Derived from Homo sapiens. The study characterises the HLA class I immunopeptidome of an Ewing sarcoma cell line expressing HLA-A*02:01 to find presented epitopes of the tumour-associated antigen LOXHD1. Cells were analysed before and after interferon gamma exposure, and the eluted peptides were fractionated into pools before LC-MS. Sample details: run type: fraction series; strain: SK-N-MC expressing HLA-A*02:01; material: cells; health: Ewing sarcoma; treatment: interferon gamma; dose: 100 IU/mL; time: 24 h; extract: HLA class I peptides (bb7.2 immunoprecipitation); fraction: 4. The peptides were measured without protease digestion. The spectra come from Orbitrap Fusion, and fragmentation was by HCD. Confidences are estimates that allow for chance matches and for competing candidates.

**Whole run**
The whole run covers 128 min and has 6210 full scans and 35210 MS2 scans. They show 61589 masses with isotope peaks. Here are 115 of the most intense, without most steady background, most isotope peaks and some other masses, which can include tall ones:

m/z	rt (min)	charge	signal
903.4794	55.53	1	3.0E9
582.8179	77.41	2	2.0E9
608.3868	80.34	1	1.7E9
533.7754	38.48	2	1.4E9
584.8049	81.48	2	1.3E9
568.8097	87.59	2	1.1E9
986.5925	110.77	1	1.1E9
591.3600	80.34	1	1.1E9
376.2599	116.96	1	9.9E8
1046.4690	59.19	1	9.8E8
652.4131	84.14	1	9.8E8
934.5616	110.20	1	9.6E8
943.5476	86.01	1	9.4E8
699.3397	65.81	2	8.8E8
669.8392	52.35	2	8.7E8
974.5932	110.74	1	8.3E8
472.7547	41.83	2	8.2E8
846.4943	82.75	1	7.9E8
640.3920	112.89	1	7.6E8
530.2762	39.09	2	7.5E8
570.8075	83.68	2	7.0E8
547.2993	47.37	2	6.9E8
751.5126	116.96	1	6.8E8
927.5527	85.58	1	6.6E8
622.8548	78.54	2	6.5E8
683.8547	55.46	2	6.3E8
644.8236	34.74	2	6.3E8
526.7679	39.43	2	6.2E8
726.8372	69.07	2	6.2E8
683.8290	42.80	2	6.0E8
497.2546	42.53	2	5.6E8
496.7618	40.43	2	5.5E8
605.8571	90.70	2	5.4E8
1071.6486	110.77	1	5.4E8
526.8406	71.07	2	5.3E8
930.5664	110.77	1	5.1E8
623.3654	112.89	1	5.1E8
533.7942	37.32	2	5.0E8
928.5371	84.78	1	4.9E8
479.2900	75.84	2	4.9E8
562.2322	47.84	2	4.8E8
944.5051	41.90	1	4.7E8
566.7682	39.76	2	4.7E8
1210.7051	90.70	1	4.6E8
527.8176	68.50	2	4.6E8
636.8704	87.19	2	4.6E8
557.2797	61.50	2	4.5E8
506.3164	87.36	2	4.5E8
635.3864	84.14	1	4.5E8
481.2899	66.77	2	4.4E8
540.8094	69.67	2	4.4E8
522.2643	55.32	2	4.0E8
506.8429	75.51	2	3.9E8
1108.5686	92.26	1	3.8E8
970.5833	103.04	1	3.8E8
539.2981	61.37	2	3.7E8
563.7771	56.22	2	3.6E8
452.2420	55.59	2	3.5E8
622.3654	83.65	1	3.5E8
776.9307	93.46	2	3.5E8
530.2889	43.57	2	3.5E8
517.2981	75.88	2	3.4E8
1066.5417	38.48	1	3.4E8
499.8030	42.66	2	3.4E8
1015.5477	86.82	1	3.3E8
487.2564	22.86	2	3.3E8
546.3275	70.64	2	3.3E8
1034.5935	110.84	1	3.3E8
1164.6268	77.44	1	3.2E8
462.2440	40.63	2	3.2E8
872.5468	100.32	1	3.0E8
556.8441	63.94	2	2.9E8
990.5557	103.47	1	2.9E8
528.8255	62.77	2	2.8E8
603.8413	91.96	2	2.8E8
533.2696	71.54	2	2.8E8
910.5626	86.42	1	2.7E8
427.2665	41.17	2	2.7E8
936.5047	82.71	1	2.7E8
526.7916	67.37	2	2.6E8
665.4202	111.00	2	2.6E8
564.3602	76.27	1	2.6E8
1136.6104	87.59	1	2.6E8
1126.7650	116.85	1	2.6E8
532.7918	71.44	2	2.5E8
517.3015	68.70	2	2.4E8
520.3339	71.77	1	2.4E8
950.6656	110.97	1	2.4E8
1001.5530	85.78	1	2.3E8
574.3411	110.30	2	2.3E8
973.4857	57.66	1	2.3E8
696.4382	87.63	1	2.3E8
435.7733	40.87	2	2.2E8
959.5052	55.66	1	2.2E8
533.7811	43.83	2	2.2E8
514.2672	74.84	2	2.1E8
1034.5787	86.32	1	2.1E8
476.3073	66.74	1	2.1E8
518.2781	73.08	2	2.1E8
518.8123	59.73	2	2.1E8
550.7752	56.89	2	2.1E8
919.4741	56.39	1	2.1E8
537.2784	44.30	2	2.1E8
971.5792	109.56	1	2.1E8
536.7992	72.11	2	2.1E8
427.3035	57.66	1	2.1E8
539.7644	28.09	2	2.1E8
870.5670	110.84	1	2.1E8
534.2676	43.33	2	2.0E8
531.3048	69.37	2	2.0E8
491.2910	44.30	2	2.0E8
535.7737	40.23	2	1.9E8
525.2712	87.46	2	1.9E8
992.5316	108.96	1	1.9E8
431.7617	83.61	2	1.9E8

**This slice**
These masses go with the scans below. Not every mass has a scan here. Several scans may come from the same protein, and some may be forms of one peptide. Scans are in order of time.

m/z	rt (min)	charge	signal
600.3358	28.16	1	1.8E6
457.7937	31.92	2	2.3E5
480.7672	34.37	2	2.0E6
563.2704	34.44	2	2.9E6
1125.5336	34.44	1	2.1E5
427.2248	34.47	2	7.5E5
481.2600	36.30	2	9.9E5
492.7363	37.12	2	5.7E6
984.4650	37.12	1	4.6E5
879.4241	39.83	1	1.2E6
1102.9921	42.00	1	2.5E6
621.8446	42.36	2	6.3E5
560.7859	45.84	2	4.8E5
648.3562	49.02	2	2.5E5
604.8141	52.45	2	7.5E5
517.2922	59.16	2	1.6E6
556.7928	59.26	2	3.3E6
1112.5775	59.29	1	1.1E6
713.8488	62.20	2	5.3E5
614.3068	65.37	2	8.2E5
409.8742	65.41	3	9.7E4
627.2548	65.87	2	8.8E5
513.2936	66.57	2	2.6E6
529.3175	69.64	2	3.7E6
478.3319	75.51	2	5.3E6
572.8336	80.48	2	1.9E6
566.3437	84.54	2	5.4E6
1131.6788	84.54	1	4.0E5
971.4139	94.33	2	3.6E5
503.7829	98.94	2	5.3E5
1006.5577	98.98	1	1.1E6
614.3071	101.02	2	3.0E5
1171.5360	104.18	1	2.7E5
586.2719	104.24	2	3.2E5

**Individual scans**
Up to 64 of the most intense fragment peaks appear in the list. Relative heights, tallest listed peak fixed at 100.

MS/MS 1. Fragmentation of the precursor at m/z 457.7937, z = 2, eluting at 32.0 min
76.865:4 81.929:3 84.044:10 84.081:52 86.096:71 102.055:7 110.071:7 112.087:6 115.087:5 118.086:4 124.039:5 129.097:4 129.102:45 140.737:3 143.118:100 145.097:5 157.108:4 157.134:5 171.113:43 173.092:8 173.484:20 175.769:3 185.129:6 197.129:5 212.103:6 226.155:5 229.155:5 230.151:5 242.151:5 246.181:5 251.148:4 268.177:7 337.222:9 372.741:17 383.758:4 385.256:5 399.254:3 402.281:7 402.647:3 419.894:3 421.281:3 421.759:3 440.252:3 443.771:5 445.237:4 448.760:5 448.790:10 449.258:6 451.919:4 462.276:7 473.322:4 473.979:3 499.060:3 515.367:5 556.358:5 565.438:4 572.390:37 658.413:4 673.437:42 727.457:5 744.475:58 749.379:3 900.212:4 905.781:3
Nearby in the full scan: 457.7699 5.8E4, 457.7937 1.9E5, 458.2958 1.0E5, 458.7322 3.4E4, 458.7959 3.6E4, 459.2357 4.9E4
Peak annotations: 118.086 -> y1 +V, 246.181 -> y2 +K, 402.281 -> y3 +R, 515.367 -> y4 +L, 673.437 -> y6 +AS, 337.222 -> y6^2+, 744.475 -> y7 +A, 372.741 -> y7^2+, 171.113 -> b2 +AV, 242.151 -> b3 +A, 399.254 -> b8^2+, 229.155 -> y2-17, 385.256 -> y3-17, 143.118 -> a2, 448.790 -> precursor-18^2+, 84.081 -> K-17 immonium, 86.096 -> L/I immonium, 112.087 -> R-17 immonium
Top candidate: AVAASLRKV
Est. probability: 0.99
From: eIF5-mimic protein 2 (BZW1, Q7L1Q6)

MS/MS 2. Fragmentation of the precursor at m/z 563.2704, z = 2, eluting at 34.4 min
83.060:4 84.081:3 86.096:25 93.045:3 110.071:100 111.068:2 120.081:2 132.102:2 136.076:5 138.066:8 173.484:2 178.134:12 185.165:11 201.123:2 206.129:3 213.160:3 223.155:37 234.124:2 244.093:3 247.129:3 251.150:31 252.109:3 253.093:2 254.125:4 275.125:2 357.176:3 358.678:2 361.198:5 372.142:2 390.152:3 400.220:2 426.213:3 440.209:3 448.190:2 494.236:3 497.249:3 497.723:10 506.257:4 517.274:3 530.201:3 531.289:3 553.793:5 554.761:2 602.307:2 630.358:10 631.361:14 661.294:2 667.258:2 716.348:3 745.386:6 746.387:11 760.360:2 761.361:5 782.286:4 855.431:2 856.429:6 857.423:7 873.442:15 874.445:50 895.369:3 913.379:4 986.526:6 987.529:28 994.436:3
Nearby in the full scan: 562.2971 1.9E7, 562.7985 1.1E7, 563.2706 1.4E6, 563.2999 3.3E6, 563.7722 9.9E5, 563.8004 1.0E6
Peak annotations: 132.102 -> y1 +I, 247.129 -> y2 +D, 661.294 -> y5 +HNY, 913.379 -> y7 +DH, 213.160 -> b2 +VI, 602.307 -> b5 +DHH, 716.348 -> b6 +N, 358.678 -> b6^2+, 440.209 -> b7^2+ +Y, 994.436 -> b8 +D, 497.723 -> b8^2+, 895.369 -> y7-18, 448.190 -> y7-18^2+, 185.165 -> a2, 554.761 -> precursor-17^2+, 390.152 -> internal DHH, 530.201 -> internal HNYD, 86.096 -> L/I immonium, 110.071 -> H immonium, 136.076 -> Y immonium
Top candidate: VIDHHNYDI
Est. probability: 0.99
From: Dolichyl-diphosphooligosaccharide--protein glycosyltransferase 48 kDa subunit (DDOST, P39656)
Another precursor seems to contribute: HLQDVNREL (2+, m/z 562.30): 251.150 -> b2, 494.236 -> b4, 531.289 -> y4, 630.358 -> y5, 745.386 -> y6, 873.442 -> y7, 986.526 -> y8

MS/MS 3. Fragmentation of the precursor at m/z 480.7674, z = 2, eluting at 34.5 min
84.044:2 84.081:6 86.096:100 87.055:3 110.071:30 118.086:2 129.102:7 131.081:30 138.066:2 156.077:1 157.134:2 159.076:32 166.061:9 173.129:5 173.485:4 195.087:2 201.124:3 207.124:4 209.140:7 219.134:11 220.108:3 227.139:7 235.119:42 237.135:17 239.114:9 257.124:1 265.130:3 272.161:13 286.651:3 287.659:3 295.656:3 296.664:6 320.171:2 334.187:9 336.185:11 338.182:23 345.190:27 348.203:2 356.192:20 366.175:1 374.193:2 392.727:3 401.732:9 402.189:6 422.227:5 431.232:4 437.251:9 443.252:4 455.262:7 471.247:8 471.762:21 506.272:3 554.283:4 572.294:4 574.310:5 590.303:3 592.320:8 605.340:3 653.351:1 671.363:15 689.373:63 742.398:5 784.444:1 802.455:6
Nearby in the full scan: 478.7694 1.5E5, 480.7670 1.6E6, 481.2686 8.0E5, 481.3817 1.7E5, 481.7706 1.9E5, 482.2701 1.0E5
Peak annotations: 118.086 -> y1 +V, 219.134 -> y2 +T, 356.192 -> y3 +H, 455.262 -> y4 +V, 592.320 -> y5 +H, 296.664 -> y5^2+, 689.373 -> y6 +P, 345.190 -> y6^2+, 802.455 -> y7 +L, 401.732 -> y7^2+, 437.251 -> y8^2+ +A, 159.076 -> b2 +SA, 272.161 -> b3 +L, 506.272 -> b5 +PH, 605.340 -> b6 +V, 742.398 -> b7 +H, 422.227 -> b8^2+ +T, 201.124 -> y2-18, 338.182 -> y3-18, 574.310 -> y5-18, 287.659 -> y5-18^2+, 671.363 -> y6-18, 336.185 -> y6-18^2+, 784.444 -> y7-18, 392.727 -> y7-18^2+, 131.081 -> a2, 471.762 -> precursor-18^2+, 207.124 -> internal PH-28, 209.140 -> internal HV-28, 235.119 -> internal PH, 237.135 -> internal HV, 239.114 -> internal HT, 334.187 -> internal PHV, 348.203 -> internal LPH, 374.193 -> internal HVH, 471.247 -> internal PHVH, 572.294 -> internal PHVHT, 86.096 -> L/I immonium, 110.071 -> H immonium
Top candidate: SALPHVHTV
Est. probability: 0.99
From: Tripeptidyl-peptidase 1 (TPP1, O14773)

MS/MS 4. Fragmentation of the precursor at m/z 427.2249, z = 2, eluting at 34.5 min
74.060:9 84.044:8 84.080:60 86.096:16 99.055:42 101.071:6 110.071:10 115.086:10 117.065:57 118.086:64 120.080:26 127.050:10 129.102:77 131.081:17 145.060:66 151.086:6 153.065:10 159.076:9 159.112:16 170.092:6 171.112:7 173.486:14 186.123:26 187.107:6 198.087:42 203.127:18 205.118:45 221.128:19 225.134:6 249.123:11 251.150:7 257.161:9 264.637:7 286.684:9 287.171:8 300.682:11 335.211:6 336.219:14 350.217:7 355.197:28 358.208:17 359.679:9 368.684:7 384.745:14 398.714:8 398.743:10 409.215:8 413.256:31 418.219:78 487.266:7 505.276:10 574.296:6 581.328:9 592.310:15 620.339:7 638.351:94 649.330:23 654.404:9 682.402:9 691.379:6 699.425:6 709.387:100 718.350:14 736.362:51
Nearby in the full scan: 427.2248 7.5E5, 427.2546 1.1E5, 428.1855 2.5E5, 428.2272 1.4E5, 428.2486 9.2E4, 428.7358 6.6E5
Peak annotations: 118.086 -> y1 +V, 205.118 -> y2 +S, 581.328 -> y5 +KTF, 638.351 -> y6 +G, 709.387 -> y7 +A, 355.197 -> y7^2+, 398.714 -> y8^2+ +S, 145.060 -> b2 +GS, 649.330 -> b7, 736.362 -> b8 +S, 368.684 -> b8^2+, 187.107 -> y2-18, 620.339 -> y6-18, 691.379 -> y7-18, 127.050 -> b2-18, 198.087 -> b3-18, 718.350 -> b8-18, 359.679 -> b8-18^2+, 117.065 -> a2, 418.219 -> precursor-18^2+, 131.081 -> internal SA-28, 159.076 -> internal SA, 186.123 -> internal GK, 221.128 -> internal TF-28, 249.123 -> internal TF, 257.161 -> internal AGK, 287.171 -> internal GKT, 358.208 -> internal AGKT, 74.060 -> T immonium, 84.080 -> K-17 immonium, 120.080 -> F immonium
Top candidate: GSAGKTFSV
Est. probability: 0.99
From: Kynurenine--oxoglutarate transaminase 3 (KYAT3, Q6YP21)

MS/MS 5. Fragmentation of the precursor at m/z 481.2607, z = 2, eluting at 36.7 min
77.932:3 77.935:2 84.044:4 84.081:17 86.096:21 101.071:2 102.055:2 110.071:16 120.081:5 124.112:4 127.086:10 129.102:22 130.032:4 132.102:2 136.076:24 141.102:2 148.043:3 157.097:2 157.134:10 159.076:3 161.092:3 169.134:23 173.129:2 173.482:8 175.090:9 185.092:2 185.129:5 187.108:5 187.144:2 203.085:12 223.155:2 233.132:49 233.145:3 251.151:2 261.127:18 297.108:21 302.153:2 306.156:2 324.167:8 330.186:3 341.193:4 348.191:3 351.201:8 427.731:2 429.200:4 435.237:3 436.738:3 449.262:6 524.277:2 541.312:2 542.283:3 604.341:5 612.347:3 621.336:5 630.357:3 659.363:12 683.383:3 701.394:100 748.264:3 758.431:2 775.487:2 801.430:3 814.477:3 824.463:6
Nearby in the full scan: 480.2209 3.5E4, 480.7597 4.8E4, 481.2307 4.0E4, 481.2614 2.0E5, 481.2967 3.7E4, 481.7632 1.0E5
Peak annotations: 161.092 -> y2 +AA, 604.341 -> y6, 701.394 -> y7 +P, 351.201 -> y7^2+, 814.477 -> y8 +L, 261.127 -> b2 +M[+15.9949]L, 801.430 -> b7, 436.738 -> b8^2+ +A, 683.383 -> y7-18, 427.731 -> b8-18^2+, 233.132 -> a2, 330.186 -> a3, 449.262 -> precursor-64^2+, 157.097 -> internal PS-28, 159.076 -> internal SA, 185.092 -> internal PS, 341.193 -> internal PSR, 541.312 -> internal PSRIS, 612.347 -> internal PSRISA, 86.096 -> L/I immonium
Top candidate: M[+15.9949]LPSRISAA
Est. probability: 0.99
From: Plakophilin-2 (PKP2, Q99959)

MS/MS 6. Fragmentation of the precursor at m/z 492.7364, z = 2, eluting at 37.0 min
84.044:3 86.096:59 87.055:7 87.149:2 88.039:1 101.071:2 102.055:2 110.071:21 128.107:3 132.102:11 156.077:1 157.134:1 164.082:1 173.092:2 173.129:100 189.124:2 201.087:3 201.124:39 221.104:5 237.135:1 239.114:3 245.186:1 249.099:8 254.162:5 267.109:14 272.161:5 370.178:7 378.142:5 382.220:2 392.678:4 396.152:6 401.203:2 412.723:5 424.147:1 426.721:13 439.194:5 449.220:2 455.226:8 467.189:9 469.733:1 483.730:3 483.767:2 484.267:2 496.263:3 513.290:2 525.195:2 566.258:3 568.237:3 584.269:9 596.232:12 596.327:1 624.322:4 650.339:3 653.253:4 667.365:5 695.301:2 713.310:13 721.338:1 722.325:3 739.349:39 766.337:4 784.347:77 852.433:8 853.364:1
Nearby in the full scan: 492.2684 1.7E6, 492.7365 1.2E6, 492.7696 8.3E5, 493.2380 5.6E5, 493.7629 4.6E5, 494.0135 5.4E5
Peak annotations: 132.102 -> y1 +L, 189.124 -> y2 +G, 455.226 -> y4 +HE, 584.269 -> y5 +E, 713.310 -> y6 +E, 784.347 -> y7 +A, 392.678 -> y7^2+, 449.220 -> y8^2+ +L, 201.124 -> b2 +SL, 272.161 -> b3 +A, 401.203 -> b4 +E, 853.364 -> b8, 566.258 -> y5-18, 695.301 -> y6-18, 766.337 -> y7-18, 173.129 -> a2, 483.730 -> precursor-18^2+, 173.092 -> internal AE-28, 201.087 -> internal AE, 239.114 -> internal EH-28, 249.099 -> internal EH-18, 267.109 -> internal EH, 378.142 -> internal EEH-18, 396.152 -> internal EEH, 467.189 -> internal AEEH, 525.195 -> internal EEHE, 84.044 -> E-18 immonium, 86.096 -> L/I immonium, 102.055 -> E immonium, 110.071 -> H immonium
Top candidate: SLAEEHEGL
Est. probability: 0.99
From: Cleavage and polyadenylation specificity factor subunit 1 (CPSF1, Q10570)
Another precursor seems to contribute: RPQGGQDIL (2+, m/z 492.27): 245.186 -> y2, 254.162 -> b2, 382.220 -> b3, 496.263 -> b5, 624.322 -> b6, 739.349 -> b7, 852.433 -> b8

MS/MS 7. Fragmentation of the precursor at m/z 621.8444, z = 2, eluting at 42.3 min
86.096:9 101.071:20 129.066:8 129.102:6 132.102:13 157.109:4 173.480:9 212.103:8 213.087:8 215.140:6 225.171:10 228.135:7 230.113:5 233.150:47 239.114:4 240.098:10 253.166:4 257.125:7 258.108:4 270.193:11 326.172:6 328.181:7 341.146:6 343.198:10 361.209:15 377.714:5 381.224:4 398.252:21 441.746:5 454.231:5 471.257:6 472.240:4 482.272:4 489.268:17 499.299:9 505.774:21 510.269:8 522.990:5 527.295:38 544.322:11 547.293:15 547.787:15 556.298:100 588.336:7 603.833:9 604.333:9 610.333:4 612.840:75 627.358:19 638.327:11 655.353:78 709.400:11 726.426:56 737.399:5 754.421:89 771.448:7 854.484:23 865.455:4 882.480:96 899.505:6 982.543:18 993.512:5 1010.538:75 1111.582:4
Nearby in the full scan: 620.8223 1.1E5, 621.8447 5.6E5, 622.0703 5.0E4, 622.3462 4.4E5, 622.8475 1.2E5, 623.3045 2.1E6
Peak annotations: 132.102 -> y1 +L, 233.150 -> y2 +T, 361.209 -> y3 +Q, 489.268 -> y4 +Q, 588.336 -> y5 +V, 270.193 -> b2 +RI, 398.252 -> b3 +Q, 527.295 -> b4 +E, 655.353 -> b5 +Q, 328.181 -> b5^2+, 754.421 -> b6 +V, 377.714 -> b6^2+, 882.480 -> b7 +Q, 441.746 -> b7^2+, 1010.538 -> b8 +Q, 505.774 -> b8^2+, 1111.582 -> b9 +T, 556.298 -> b9^2+, 215.140 -> y2-18, 343.198 -> y3-18, 471.257 -> y4-18, 472.240 -> y4-17, 253.166 -> b2-17, 381.224 -> b3-17, 510.269 -> b4-17, 638.327 -> b5-17, 737.399 -> b6-17, 865.455 -> b7-17, 993.512 -> b8-17, 547.293 -> b9-18^2+, 547.787 -> b9-17^2+, 499.299 -> a4, 627.358 -> a5, 726.426 -> a6, 854.484 -> a7, 982.543 -> a8, 612.840 -> precursor-18^2+, 212.103 -> internal QT-18, 228.135 -> internal QV, 230.113 -> internal QT, 240.098 -> internal QE-18, 257.125 -> internal QQ, 258.108 -> internal QE, 86.096 -> L/I immonium, 101.071 -> Q immonium
Top candidate: RIQEQVQQTL
Est. probability: 0.99
From: Plakophilin-2 (PKP2, Q99959)

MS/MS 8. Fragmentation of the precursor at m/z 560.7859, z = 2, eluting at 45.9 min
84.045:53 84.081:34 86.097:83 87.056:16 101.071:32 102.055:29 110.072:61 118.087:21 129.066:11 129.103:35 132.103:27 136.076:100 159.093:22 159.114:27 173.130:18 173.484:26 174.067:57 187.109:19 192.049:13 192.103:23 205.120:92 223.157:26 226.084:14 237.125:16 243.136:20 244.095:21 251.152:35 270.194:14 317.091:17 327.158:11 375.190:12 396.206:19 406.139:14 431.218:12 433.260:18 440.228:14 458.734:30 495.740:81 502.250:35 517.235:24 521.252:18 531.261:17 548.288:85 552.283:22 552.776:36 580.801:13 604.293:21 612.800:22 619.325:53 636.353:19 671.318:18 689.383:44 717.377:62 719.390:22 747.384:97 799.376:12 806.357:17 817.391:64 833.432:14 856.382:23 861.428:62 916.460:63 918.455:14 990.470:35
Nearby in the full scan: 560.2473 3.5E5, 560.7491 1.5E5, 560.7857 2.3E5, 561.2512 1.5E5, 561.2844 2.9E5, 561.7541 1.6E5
Peak annotations: 118.087 -> y1 +V, 205.120 -> y2 +S, 251.152 -> b2 +HL, 817.391 -> b7, 916.460 -> b8 +V, 458.734 -> b8^2+, 502.250 -> b9^2+ +S, 187.109 -> y2-18, 396.206 -> b3-18, 671.318 -> b6-18, 799.376 -> b7-18, 223.157 -> a2, 84.045 -> Q-17 immonium, 86.097 -> L/I immonium, 101.071 -> Q immonium, 110.072 -> H immonium, 136.076 -> Y immonium
Top candidate: HLYSSTQVSV
Est. probability: 0.90
From: Dolichyl-diphosphooligosaccharide--protein glycosyltransferase 48 kDa subunit (DDOST, P39656)
Another precursor seems to contribute: RIYDAQNEL (2+, m/z 561.28): 132.103 -> y1, 270.194 -> b2, 375.190 -> y3, 433.260 -> b3, 548.288 -> b4, 619.325 -> b5, 747.384 -> b6, 861.428 -> b7, 990.470 -> b8

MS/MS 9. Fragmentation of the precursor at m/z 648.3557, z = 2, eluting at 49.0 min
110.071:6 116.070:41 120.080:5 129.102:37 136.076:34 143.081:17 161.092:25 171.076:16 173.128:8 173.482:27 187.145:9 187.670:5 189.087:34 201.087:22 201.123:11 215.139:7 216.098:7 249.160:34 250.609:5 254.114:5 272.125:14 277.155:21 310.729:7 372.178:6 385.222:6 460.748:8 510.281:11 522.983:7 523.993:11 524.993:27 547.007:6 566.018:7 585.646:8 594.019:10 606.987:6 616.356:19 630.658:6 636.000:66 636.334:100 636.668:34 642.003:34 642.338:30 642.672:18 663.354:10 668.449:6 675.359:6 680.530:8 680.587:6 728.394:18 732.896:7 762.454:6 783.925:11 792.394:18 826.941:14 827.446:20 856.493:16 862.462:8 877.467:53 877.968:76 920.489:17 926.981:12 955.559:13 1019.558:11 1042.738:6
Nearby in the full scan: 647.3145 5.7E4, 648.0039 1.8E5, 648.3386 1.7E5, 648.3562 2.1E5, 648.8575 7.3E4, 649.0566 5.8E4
Peak annotations: no ion series assigned
Top candidate: unidentified

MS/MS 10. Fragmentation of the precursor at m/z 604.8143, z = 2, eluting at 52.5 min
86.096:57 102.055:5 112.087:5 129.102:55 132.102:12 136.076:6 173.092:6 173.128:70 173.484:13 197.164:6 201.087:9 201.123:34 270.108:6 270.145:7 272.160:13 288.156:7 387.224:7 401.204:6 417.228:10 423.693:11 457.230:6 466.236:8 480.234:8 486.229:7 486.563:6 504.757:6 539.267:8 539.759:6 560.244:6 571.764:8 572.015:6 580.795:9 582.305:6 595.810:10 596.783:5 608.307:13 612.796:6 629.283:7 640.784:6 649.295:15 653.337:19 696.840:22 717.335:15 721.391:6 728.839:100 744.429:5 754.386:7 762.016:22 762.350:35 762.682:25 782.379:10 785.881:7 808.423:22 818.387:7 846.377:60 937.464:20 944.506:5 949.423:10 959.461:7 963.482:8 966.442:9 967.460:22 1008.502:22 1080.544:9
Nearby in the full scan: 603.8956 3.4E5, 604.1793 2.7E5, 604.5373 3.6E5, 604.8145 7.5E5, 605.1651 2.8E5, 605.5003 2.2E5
Peak annotations: 132.102 -> y1 +L, 608.307 -> y5, 721.391 -> y6 +I, 808.423 -> y7 +S, 937.464 -> y8 +E, 1008.502 -> y9 +A, 504.757 -> y9^2+, 201.123 -> b2 +SL, 272.160 -> b3 +A, 401.204 -> b4 +E, 963.482 -> b9, 539.267 -> b10^2+ +N, 744.429 -> y7-64, 944.506 -> y9-64, 173.128 -> a2, 595.810 -> precursor-18^2+, 86.096 -> L/I immonium, 102.055 -> E immonium
Top candidate: SLAESIKSM[+15.9949]NL
Est. probability: 0.99
From: N-alpha-acetyltransferase 25, NatB auxiliary subunit (NAA25, Q14CX7)

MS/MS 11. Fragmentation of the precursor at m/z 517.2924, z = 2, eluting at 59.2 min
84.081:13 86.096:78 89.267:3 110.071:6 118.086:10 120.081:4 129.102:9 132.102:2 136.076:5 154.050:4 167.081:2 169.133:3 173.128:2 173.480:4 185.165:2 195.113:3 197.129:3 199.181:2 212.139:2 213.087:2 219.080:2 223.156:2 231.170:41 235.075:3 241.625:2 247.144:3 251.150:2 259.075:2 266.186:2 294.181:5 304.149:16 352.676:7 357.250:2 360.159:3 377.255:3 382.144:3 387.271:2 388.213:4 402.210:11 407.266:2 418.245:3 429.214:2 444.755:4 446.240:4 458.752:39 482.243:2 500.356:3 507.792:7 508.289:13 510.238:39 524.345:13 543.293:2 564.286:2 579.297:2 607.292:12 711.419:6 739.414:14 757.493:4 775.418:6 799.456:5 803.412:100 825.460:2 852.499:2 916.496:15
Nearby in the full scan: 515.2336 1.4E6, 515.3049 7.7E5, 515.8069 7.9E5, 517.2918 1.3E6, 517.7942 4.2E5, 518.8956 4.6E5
Peak annotations: 118.086 -> y1 +V, 231.170 -> y2 +L, 524.345 -> y5 +PPV, 510.238 -> b4, 607.292 -> b5 +P, 304.149 -> b5^2+, 352.676 -> b6^2+ +P, 803.412 -> b7 +V, 402.210 -> b7^2+, 916.496 -> b8 +L, 458.752 -> b8^2+, 212.139 -> b2-64, 446.240 -> b4-64, 543.293 -> b5-64, 739.414 -> b7-64, 852.499 -> b8-64, 482.243 -> a4, 579.297 -> a5, 775.418 -> a7, 508.289 -> precursor-18^2+, 169.133 -> internal PV-28, 195.113 -> internal PP, 197.129 -> internal PV, 219.080 -> internal M[+15.9949]A, 294.181 -> internal PPV, 382.144 -> internal M[+15.9949]AY, 407.266 -> internal PPVL, 429.214 -> internal AYPP, 84.081 -> K-17 immonium, 86.096 -> L/I immonium, 136.076 -> Y immonium
Top candidate: KM[+15.9949]AYPPVLV
Est. probability: 0.99
From: Activin receptor type-2A (ACVR2A, P27037)

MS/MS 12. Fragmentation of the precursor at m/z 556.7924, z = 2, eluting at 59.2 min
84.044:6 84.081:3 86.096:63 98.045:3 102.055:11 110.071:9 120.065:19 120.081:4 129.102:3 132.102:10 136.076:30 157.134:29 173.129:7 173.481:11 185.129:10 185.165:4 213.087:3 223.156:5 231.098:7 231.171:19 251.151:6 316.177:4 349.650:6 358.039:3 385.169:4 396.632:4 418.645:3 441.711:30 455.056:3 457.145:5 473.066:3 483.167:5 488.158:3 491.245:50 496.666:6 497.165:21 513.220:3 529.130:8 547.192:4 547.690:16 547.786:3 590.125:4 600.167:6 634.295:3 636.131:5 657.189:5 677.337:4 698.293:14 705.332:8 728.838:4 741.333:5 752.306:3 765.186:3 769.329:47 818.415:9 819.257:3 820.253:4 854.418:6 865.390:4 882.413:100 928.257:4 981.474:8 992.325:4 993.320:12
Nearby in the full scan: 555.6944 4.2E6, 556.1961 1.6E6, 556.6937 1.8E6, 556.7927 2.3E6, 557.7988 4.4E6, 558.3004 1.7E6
Peak annotations: 132.102 -> y1 +L, 231.171 -> y2 +V, 251.151 -> b2 +HL, 698.293 -> b6, 349.650 -> b6^2+, 769.329 -> b7 +A, 385.169 -> b7^2+, 882.413 -> b8 +L, 441.711 -> b8^2+, 981.474 -> b9 +V, 491.245 -> b9^2+, 634.295 -> b6-64, 705.332 -> b7-64, 752.306 -> b7-17, 818.415 -> b8-64, 865.390 -> b8-17, 223.156 -> a2, 741.333 -> a7, 854.418 -> a8, 547.786 -> precursor-18^2+, 157.134 -> internal AL-28, 185.129 -> internal AL, 84.044 -> E-18 immonium, 86.096 -> L/I immonium, 102.055 -> E immonium, 110.071 -> H immonium
Top candidate: HLM[+15.9949]ENGALVL
Est. probability: 0.98
From: Protein FAM118B (FAM118B, Q9BPY3)

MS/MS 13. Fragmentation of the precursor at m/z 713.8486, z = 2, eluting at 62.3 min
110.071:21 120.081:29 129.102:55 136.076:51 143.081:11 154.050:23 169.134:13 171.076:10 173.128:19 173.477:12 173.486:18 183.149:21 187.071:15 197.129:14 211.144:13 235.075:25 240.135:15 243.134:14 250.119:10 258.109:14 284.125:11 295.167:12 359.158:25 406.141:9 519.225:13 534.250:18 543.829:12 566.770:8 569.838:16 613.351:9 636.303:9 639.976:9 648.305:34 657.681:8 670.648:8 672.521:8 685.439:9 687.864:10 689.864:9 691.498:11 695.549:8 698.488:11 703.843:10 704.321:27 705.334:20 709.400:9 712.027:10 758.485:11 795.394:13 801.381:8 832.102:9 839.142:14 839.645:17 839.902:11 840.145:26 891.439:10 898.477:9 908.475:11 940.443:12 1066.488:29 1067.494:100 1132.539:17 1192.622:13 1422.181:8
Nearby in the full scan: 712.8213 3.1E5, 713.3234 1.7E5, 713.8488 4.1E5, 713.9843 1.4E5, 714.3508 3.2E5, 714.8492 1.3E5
Peak annotations: 295.167 -> y2 +YL, 795.394 -> y6, 908.475 -> y7 +L, 1192.622 -> y10 +GNL, 235.075 -> b2 +SM[+15.9949], 406.141 -> b4 +GN, 519.225 -> b5 +L, 1132.539 -> b10, 566.770 -> b10^2+, 648.305 -> b11^2+ +Y, 891.439 -> y7-17, 171.076 -> b2-64, 705.334 -> precursor-17^2+, 136.076 -> Y immonium
Top candidate: SM[+15.9949]GNLLEKENYL
Est. probability: 0.99
From: Plakophilin-2 (PKP2, Q99959)

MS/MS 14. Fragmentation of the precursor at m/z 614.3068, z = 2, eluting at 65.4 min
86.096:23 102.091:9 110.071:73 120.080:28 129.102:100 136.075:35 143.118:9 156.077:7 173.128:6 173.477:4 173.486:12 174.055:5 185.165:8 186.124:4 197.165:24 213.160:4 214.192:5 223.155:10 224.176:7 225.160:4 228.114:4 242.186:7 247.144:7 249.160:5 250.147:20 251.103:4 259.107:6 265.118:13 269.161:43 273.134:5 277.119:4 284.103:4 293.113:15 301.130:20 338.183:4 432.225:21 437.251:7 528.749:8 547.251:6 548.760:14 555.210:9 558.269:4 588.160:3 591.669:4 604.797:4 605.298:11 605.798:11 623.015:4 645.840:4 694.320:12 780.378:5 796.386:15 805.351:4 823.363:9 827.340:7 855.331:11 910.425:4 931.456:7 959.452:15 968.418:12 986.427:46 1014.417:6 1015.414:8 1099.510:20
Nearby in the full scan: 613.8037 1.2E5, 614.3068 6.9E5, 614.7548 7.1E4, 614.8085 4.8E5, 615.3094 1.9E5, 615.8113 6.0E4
Peak annotations: 269.161 -> y2 +HL, 432.225 -> y3 +Y, 547.251 -> y4 +D, 694.320 -> y5 +F, 823.363 -> y6 +E, 986.427 -> y7 +Y, 1099.510 -> y8 +I, 242.186 -> b2 +KI, 796.386 -> b6, 959.452 -> b7 +Y, 548.760 -> b8^2+ +H, 805.351 -> y6-18, 968.418 -> y7-18, 224.176 -> b2-18, 225.160 -> b2-17, 214.192 -> a2, 931.456 -> a7, 605.298 -> precursor-18^2+, 605.798 -> precursor-17^2+, 259.107 -> internal EF-18, 265.118 -> internal YE-28, 273.134 -> internal YH-28, 277.119 -> internal EF, 293.113 -> internal YE, 301.130 -> internal YH, 555.210 -> internal YEFD, 86.096 -> L/I immonium, 110.071 -> H immonium, 120.080 -> F immonium, 136.075 -> Y immonium
Top candidate: KIYEFDYHL
Est. probability: 0.99
From: DNA topoisomerase 3-alpha (TOP3A, Q13472)

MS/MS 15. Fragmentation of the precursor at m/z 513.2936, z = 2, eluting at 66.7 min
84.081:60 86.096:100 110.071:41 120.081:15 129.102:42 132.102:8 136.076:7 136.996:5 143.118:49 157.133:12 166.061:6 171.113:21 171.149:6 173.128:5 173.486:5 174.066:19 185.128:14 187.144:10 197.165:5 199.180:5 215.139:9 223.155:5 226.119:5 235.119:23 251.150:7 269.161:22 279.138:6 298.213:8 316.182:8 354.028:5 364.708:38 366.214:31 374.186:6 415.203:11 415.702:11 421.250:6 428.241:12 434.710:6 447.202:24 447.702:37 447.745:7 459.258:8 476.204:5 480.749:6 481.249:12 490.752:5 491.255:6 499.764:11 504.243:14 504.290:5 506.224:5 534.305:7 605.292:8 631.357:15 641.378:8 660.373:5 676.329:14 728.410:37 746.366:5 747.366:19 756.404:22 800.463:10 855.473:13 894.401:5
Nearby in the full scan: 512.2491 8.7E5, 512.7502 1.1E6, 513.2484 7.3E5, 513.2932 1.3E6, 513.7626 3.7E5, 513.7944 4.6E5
Peak annotations: 132.102 -> y1 +L, 269.161 -> y2 +H, 366.214 -> y3 +P, 641.378 -> y5 +KF, 756.404 -> y6 +D, 855.473 -> y7 +V, 428.241 -> y7^2+, 171.113 -> b2 +GL, 660.373 -> b6, 447.745 -> b8^2+ +PH, 251.150 -> y2-18, 143.118 -> a2, 504.290 -> precursor-18^2+, 84.081 -> K-17 immonium, 86.096 -> L/I immonium, 110.071 -> H immonium, 120.081 -> F immonium
Top candidate: GLVDKFPHL
Est. probability: 0.99
From: Phosphatidylinositol 4-kinase alpha (PI4KA, P42356)

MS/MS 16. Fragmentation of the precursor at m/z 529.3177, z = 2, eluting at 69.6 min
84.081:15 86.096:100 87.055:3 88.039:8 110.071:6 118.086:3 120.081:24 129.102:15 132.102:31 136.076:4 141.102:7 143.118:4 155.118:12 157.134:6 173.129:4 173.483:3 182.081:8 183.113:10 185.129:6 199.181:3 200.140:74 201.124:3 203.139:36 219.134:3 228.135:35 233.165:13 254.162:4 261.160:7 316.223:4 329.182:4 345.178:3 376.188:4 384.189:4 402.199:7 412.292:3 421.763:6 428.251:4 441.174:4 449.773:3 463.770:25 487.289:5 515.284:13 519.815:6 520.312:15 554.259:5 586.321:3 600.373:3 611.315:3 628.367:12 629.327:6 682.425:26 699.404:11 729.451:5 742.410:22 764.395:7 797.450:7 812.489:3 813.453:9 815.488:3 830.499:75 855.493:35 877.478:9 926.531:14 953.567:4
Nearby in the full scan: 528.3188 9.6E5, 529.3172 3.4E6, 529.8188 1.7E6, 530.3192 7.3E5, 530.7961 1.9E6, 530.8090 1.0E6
Peak annotations: 132.102 -> y1 +L, 203.139 -> y2 +A, 316.223 -> y3 +I, 729.451 -> y7, 830.499 -> y8 +T, 228.135 -> b2 +NI, 329.182 -> b3 +T, 629.327 -> b6 +DKG, 742.410 -> b7 +I, 855.493 -> b8 +I, 428.251 -> b8^2+, 926.531 -> b9 +A, 463.770 -> b9^2+, 185.129 -> y2-18, 812.489 -> y8-18, 611.315 -> b6-18, 87.055 -> a1, 200.140 -> a2, 520.312 -> precursor-18^2+, 345.178 -> internal TDK, 402.199 -> internal TDKG, 412.292 -> internal KGII, 84.081 -> K-17 immonium, 86.096 -> L/I immonium, 88.039 -> D immonium
Top candidate: NITDKGIIAL
Est. probability: 0.99
From: ATP synthase subunit s, mitochondrial (DMAC2L, Q99766)

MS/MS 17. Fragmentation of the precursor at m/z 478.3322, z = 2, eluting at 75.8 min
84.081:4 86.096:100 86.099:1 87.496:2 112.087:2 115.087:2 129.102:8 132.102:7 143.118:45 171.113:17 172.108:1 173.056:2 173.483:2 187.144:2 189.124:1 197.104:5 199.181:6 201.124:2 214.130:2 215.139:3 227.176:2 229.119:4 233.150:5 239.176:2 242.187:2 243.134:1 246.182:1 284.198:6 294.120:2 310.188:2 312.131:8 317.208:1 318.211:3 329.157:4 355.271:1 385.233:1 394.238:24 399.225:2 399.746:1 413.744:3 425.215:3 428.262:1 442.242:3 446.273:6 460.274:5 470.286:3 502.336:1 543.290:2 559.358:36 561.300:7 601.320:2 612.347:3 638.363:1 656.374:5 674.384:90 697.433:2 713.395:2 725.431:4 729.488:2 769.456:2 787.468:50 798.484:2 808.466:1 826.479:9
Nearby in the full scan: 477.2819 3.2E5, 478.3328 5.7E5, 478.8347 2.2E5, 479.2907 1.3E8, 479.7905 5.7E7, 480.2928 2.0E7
Peak annotations: no ion series assigned
Top candidate: unknown
Several fragments fit a peptide of similar m/z: GLIDGRLTI (2+, m/z 479.29): 132.102 -> y1, 171.113 -> b2, 233.150 -> y2, 284.198 -> b3, 399.225 -> b4, 502.336 -> y4, 559.358 -> y5, 612.347 -> b6, 674.384 -> y6, 725.431 -> b7, 787.468 -> y7, 826.479 -> b8

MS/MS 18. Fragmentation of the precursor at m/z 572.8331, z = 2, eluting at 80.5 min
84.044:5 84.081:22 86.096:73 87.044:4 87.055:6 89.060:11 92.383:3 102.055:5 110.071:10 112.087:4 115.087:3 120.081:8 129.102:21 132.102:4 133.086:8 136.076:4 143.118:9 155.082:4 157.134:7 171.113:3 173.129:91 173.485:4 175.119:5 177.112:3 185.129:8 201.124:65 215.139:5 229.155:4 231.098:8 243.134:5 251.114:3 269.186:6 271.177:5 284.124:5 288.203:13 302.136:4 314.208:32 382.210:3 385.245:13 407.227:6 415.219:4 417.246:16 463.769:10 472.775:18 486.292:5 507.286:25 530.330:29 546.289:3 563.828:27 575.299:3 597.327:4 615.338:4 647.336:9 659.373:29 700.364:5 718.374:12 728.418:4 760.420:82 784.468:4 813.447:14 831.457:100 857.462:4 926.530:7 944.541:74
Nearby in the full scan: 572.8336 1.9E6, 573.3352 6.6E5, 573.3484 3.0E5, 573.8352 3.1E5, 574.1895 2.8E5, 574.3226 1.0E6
Peak annotations: 132.102 -> y1 +L, 288.203 -> y2 +R, 417.246 -> y3 +E, 530.330 -> y4 +I, 659.373 -> y5 +E, 760.420 -> y6 +T, 831.457 -> y7 +A, 944.541 -> y8 +L, 472.775 -> y8^2+, 201.124 -> b2 +SL, 314.208 -> b3 +L, 385.245 -> b4 +A, 486.292 -> b5 +T, 615.338 -> b6 +E, 728.418 -> b7 +I, 857.462 -> b8 +E, 507.286 -> b9^2+ +R, 271.177 -> y2-17, 813.447 -> y7-18, 407.227 -> y7-18^2+, 926.530 -> y8-18, 463.769 -> y8-18^2+, 597.327 -> b6-18, 173.129 -> a2, 563.828 -> precursor-18^2+, 157.134 -> internal LA-28, 185.129 -> internal LA, 215.139 -> internal EI-28, 231.098 -> internal TE, 243.134 -> internal EI, 284.124 -> internal ATE-18, 302.136 -> internal ATE, 415.219 -> internal LATE, 84.044 -> E-18 immonium, 86.096 -> L/I immonium, 102.055 -> E immonium, 112.087 -> R-17 immonium
Top candidate: SLLATEIERL
Est. probability: 0.99
From: Phosphatidylinositol 4-kinase alpha (PI4KA, P42356)

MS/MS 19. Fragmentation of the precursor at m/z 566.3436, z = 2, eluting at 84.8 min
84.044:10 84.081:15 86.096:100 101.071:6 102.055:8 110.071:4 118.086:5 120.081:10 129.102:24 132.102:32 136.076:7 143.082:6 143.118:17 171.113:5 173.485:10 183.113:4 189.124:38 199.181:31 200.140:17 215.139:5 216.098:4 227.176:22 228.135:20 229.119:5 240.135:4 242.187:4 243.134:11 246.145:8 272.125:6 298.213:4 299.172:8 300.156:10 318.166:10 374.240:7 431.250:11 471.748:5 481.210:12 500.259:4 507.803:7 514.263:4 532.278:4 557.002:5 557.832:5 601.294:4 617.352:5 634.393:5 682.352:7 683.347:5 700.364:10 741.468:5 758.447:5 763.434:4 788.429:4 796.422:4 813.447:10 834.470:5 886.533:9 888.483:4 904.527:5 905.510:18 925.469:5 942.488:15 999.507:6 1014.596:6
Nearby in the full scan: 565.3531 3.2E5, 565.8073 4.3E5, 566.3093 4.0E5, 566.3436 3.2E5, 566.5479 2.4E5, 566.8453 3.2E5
Peak annotations: 118.086 -> y1 +V, 246.145 -> y2 +Q, 374.240 -> y3 +K, 634.393 -> y5 +FL, 763.434 -> y6 +E, 834.470 -> y7 +A, 905.510 -> y8 +A, 227.176 -> b2 +LL, 298.213 -> b3 +A, 758.447 -> b7, 886.533 -> b8 +K, 1014.596 -> b9 +Q, 507.803 -> b9^2+, 229.119 -> y2-17, 888.483 -> y8-17, 199.181 -> a2, 557.832 -> precursor-17^2+, 272.125 -> internal AAE, 84.044 -> E-18 immonium, 84.081 -> K-17 immonium, 86.096 -> L/I immonium, 101.071 -> Q immonium, 102.055 -> E immonium, 120.081 -> F immonium
Top candidate: LLAAEFLKQV
Est. probability: 0.99
From: T-complex protein 1 subunit eta (CCT7, Q99832)
Another precursor seems to contribute: NLASQSVLEGL (2+, m/z 565.81): 132.102 -> y1, 189.124 -> y2, 228.135 -> b2, 299.172 -> b3, 318.166 -> y3, 431.250 -> y4, 514.263 -> b5, 601.294 -> b6, 617.352 -> y6, 700.364 -> b7, 813.447 -> b8, 942.488 -> b9, 999.507 -> b10

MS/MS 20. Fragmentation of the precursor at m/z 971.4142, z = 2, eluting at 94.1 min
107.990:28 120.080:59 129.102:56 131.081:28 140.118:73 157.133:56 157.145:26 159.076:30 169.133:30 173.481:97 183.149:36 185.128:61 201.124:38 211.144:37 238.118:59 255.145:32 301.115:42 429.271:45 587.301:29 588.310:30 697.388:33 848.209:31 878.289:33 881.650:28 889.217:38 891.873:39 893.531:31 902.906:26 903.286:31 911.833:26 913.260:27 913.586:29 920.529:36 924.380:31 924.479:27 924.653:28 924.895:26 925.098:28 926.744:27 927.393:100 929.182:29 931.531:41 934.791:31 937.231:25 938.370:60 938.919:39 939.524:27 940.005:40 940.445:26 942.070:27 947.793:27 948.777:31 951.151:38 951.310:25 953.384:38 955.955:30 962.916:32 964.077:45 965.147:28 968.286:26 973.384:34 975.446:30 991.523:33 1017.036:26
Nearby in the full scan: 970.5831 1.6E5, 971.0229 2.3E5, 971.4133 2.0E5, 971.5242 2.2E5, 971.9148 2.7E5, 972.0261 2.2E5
Peak annotations: no ion series assigned
Top candidate: unidentified

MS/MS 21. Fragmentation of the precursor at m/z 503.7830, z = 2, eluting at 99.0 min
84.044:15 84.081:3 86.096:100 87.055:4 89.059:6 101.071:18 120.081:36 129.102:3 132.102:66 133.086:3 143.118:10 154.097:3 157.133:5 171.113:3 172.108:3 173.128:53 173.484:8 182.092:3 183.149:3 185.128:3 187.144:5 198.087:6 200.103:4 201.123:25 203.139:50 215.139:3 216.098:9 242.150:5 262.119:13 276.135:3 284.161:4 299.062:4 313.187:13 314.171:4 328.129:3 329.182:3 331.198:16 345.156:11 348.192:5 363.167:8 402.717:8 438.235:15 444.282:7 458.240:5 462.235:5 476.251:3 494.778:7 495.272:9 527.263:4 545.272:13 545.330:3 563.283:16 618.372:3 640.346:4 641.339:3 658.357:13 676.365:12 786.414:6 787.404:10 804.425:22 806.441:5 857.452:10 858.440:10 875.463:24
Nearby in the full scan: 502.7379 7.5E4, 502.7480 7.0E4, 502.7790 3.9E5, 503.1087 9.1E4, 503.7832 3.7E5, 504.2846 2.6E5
Peak annotations: 132.102 -> y1 +L, 203.139 -> y2 +A, 331.198 -> y3 +Q, 444.282 -> y4 +I, 545.330 -> y5 +T, 806.441 -> y7 +FN, 201.123 -> b2 +SL, 348.192 -> b3 +F, 462.235 -> b4 +N, 563.283 -> b5 +T, 676.365 -> b6 +I, 804.425 -> b7 +Q, 875.463 -> b8 +A, 185.128 -> y2-18, 313.187 -> y3-18, 314.171 -> y3-17, 545.272 -> b5-18, 658.357 -> b6-18, 786.414 -> b7-18, 787.404 -> b7-17, 857.452 -> b8-18, 858.440 -> b8-17, 173.128 -> a2, 494.778 -> precursor-18^2+, 495.272 -> precursor-17^2+, 172.108 -> internal QA-28, 187.144 -> internal TI-28, 198.087 -> internal NT-18, 200.103 -> internal QA, 215.139 -> internal TI, 216.098 -> internal NT, 242.150 -> internal IQ, 262.119 -> internal FN, 329.182 -> internal NTI, 345.156 -> internal FNT-18, 363.167 -> internal FNT, 476.251 -> internal LFNT, 84.044 -> Q-17 immonium, 86.096 -> L/I immonium, 87.055 -> N immonium, 101.071 -> Q immonium, 120.081 -> F immonium
Top candidate: SLFNTIQAL
Est. probability: 0.99
From: Kynurenine--oxoglutarate transaminase 3 (KYAT3, Q6YP21)

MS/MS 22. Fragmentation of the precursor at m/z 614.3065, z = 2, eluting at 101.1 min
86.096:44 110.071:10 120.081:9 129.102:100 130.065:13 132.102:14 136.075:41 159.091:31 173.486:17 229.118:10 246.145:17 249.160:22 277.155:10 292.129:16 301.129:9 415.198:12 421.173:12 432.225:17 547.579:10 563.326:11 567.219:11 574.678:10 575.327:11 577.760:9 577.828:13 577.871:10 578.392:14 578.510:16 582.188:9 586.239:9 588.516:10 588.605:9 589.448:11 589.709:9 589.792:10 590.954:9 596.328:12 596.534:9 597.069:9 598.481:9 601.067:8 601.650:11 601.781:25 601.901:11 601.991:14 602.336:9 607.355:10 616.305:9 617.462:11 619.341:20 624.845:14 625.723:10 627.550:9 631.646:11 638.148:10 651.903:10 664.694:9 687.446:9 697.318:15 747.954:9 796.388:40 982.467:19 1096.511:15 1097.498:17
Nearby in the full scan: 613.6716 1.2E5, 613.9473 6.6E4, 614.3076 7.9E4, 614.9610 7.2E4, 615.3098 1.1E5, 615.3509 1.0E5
Peak annotations: 132.102 -> y1 +L, 246.145 -> y2 +N, 432.225 -> y3 +W, 277.155 -> b2 +YI, 697.318 -> b5 +YQE, 796.388 -> b6 +V, 982.467 -> b7 +W, 1096.511 -> b8 +N, 229.118 -> y2-17, 415.198 -> y3-17, 249.160 -> a2, 421.173 -> internal YQE, 86.096 -> L/I immonium, 136.075 -> Y immonium, 159.091 -> W immonium
Top candidate: YIYQEVWNL
Est. probability: 0.99
From: Phosphatidylinositol 4-kinase alpha (PI4KA, P42356)

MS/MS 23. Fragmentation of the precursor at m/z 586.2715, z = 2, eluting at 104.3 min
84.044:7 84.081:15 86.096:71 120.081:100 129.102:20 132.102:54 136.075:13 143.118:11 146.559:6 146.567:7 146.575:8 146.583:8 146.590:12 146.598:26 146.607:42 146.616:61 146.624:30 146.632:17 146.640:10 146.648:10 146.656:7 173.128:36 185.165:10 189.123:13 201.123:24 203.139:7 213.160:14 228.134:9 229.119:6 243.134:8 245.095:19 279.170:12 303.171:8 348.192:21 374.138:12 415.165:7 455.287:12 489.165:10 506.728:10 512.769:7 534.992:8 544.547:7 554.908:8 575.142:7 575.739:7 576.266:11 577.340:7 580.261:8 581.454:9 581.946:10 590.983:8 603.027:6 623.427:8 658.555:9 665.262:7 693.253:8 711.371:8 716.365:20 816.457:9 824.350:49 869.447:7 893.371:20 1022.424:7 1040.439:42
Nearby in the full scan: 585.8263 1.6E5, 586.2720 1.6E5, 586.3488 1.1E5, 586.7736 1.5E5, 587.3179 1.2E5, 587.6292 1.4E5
Peak annotations: 132.102 -> y1 +L, 279.170 -> y2 +F, 580.261 -> y5 +EDG, 824.350 -> y7 +PM[+15.9949], 201.123 -> b2 +SL, 348.192 -> b3 +F, 893.371 -> b8, 1040.439 -> b9 +F, 1022.424 -> b9-18, 173.128 -> a2, 245.095 -> internal PM[+15.9949], 374.138 -> internal PM[+15.9949]E, 489.165 -> internal PM[+15.9949]ED, 693.253 -> internal PM[+15.9949]EDGF, 84.044 -> E-18 immonium, 86.096 -> L/I immonium, 120.081 -> F immonium
Top candidate: SLFPM[+15.9949]EDGFL
Est. probability: 0.99
From: Cytoplasmic polyadenylation element-binding protein 4 (CPEB4, Q17RY0)

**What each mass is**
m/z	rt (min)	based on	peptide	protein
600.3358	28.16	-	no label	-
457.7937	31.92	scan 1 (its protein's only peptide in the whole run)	AVAASLRKV	BZW1 (rests on one peptide)
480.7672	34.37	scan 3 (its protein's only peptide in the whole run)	SALPHVHTV	TPP1 (rests on one peptide)
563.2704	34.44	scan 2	VIDHHNYDI	DDOST
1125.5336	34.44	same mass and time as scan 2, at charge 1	VIDHHNYDI	DDOST
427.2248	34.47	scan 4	GSAGKTFSV	KYAT3
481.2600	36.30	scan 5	M[+15.9949]LPSRISAA	PKP2
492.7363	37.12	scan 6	SLAEEHEGL	CPSF1
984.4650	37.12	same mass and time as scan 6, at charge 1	SLAEEHEGL	CPSF1
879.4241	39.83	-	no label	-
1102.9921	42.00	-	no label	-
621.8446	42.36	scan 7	RIQEQVQQTL	PKP2
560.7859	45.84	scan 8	HLYSSTQVSV	DDOST
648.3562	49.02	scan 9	no label	-
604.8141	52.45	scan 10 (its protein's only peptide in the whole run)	SLAESIKSM[+15.9949]NL	NAA25 (rests on one peptide)
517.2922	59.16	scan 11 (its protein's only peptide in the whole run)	KM[+15.9949]AYPPVLV	ACVR2A (rests on one peptide)
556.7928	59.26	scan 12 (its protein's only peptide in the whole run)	HLM[+15.9949]ENGALVL	FAM118B (rests on one peptide)
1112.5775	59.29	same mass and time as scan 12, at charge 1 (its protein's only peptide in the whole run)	HLM[+15.9949]ENGALVL	FAM118B (rests on one peptide)
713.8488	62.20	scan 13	SM[+15.9949]GNLLEKENYL	PKP2
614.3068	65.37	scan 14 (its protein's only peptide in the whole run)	KIYEFDYHL	TOP3A (rests on one peptide)
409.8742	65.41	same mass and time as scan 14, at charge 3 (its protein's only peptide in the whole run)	KIYEFDYHL	TOP3A (rests on one peptide)
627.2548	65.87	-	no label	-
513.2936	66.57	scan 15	GLVDKFPHL	PI4KA
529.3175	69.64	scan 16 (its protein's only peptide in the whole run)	NITDKGIIAL	DMAC2L (rests on one peptide)
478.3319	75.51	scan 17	no label	-
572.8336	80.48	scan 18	SLLATEIERL	PI4KA
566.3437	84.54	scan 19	LLAAEFLKQV	CCT7
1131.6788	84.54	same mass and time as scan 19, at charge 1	LLAAEFLKQV	CCT7
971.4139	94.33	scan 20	no label	-
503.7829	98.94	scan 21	SLFNTIQAL	KYAT3
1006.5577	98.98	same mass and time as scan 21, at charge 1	SLFNTIQAL	KYAT3
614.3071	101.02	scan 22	YIYQEVWNL	PI4KA
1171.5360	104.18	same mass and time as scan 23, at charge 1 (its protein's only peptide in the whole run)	SLFPM[+15.9949]EDGFL	CPEB4 (rests on one peptide)
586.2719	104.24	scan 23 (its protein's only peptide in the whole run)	SLFPM[+15.9949]EDGFL	CPEB4 (rests on one peptide)

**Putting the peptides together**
- Scans 2 and 8: 2 peptides of Dolichyl-diphosphooligosaccharide--protein glycosyltransferase 48 kDa subunit (DDOST, P39656). These scans cover residues 156-164 and 401-410 of its 456 residues.
- Scans 4 and 21: 2 peptides of Kynurenine--oxoglutarate transaminase 3 (KYAT3, Q6YP21). These scans cover residues 137-145 and 276-284 of its 454 residues.
- Scans 5, 7 and 13: 3 peptides of Plakophilin-2 (PKP2, Q99959). These scans cover residues 55-64, 251-262 and 365-373 of its 881 residues.
- Scans 15, 18 and 22: 3 peptides of Phosphatidylinositol 4-kinase alpha (PI4KA, P42356). These scans cover residues 670-678, 992-1000 and 1494-1503 of its 2102 residues.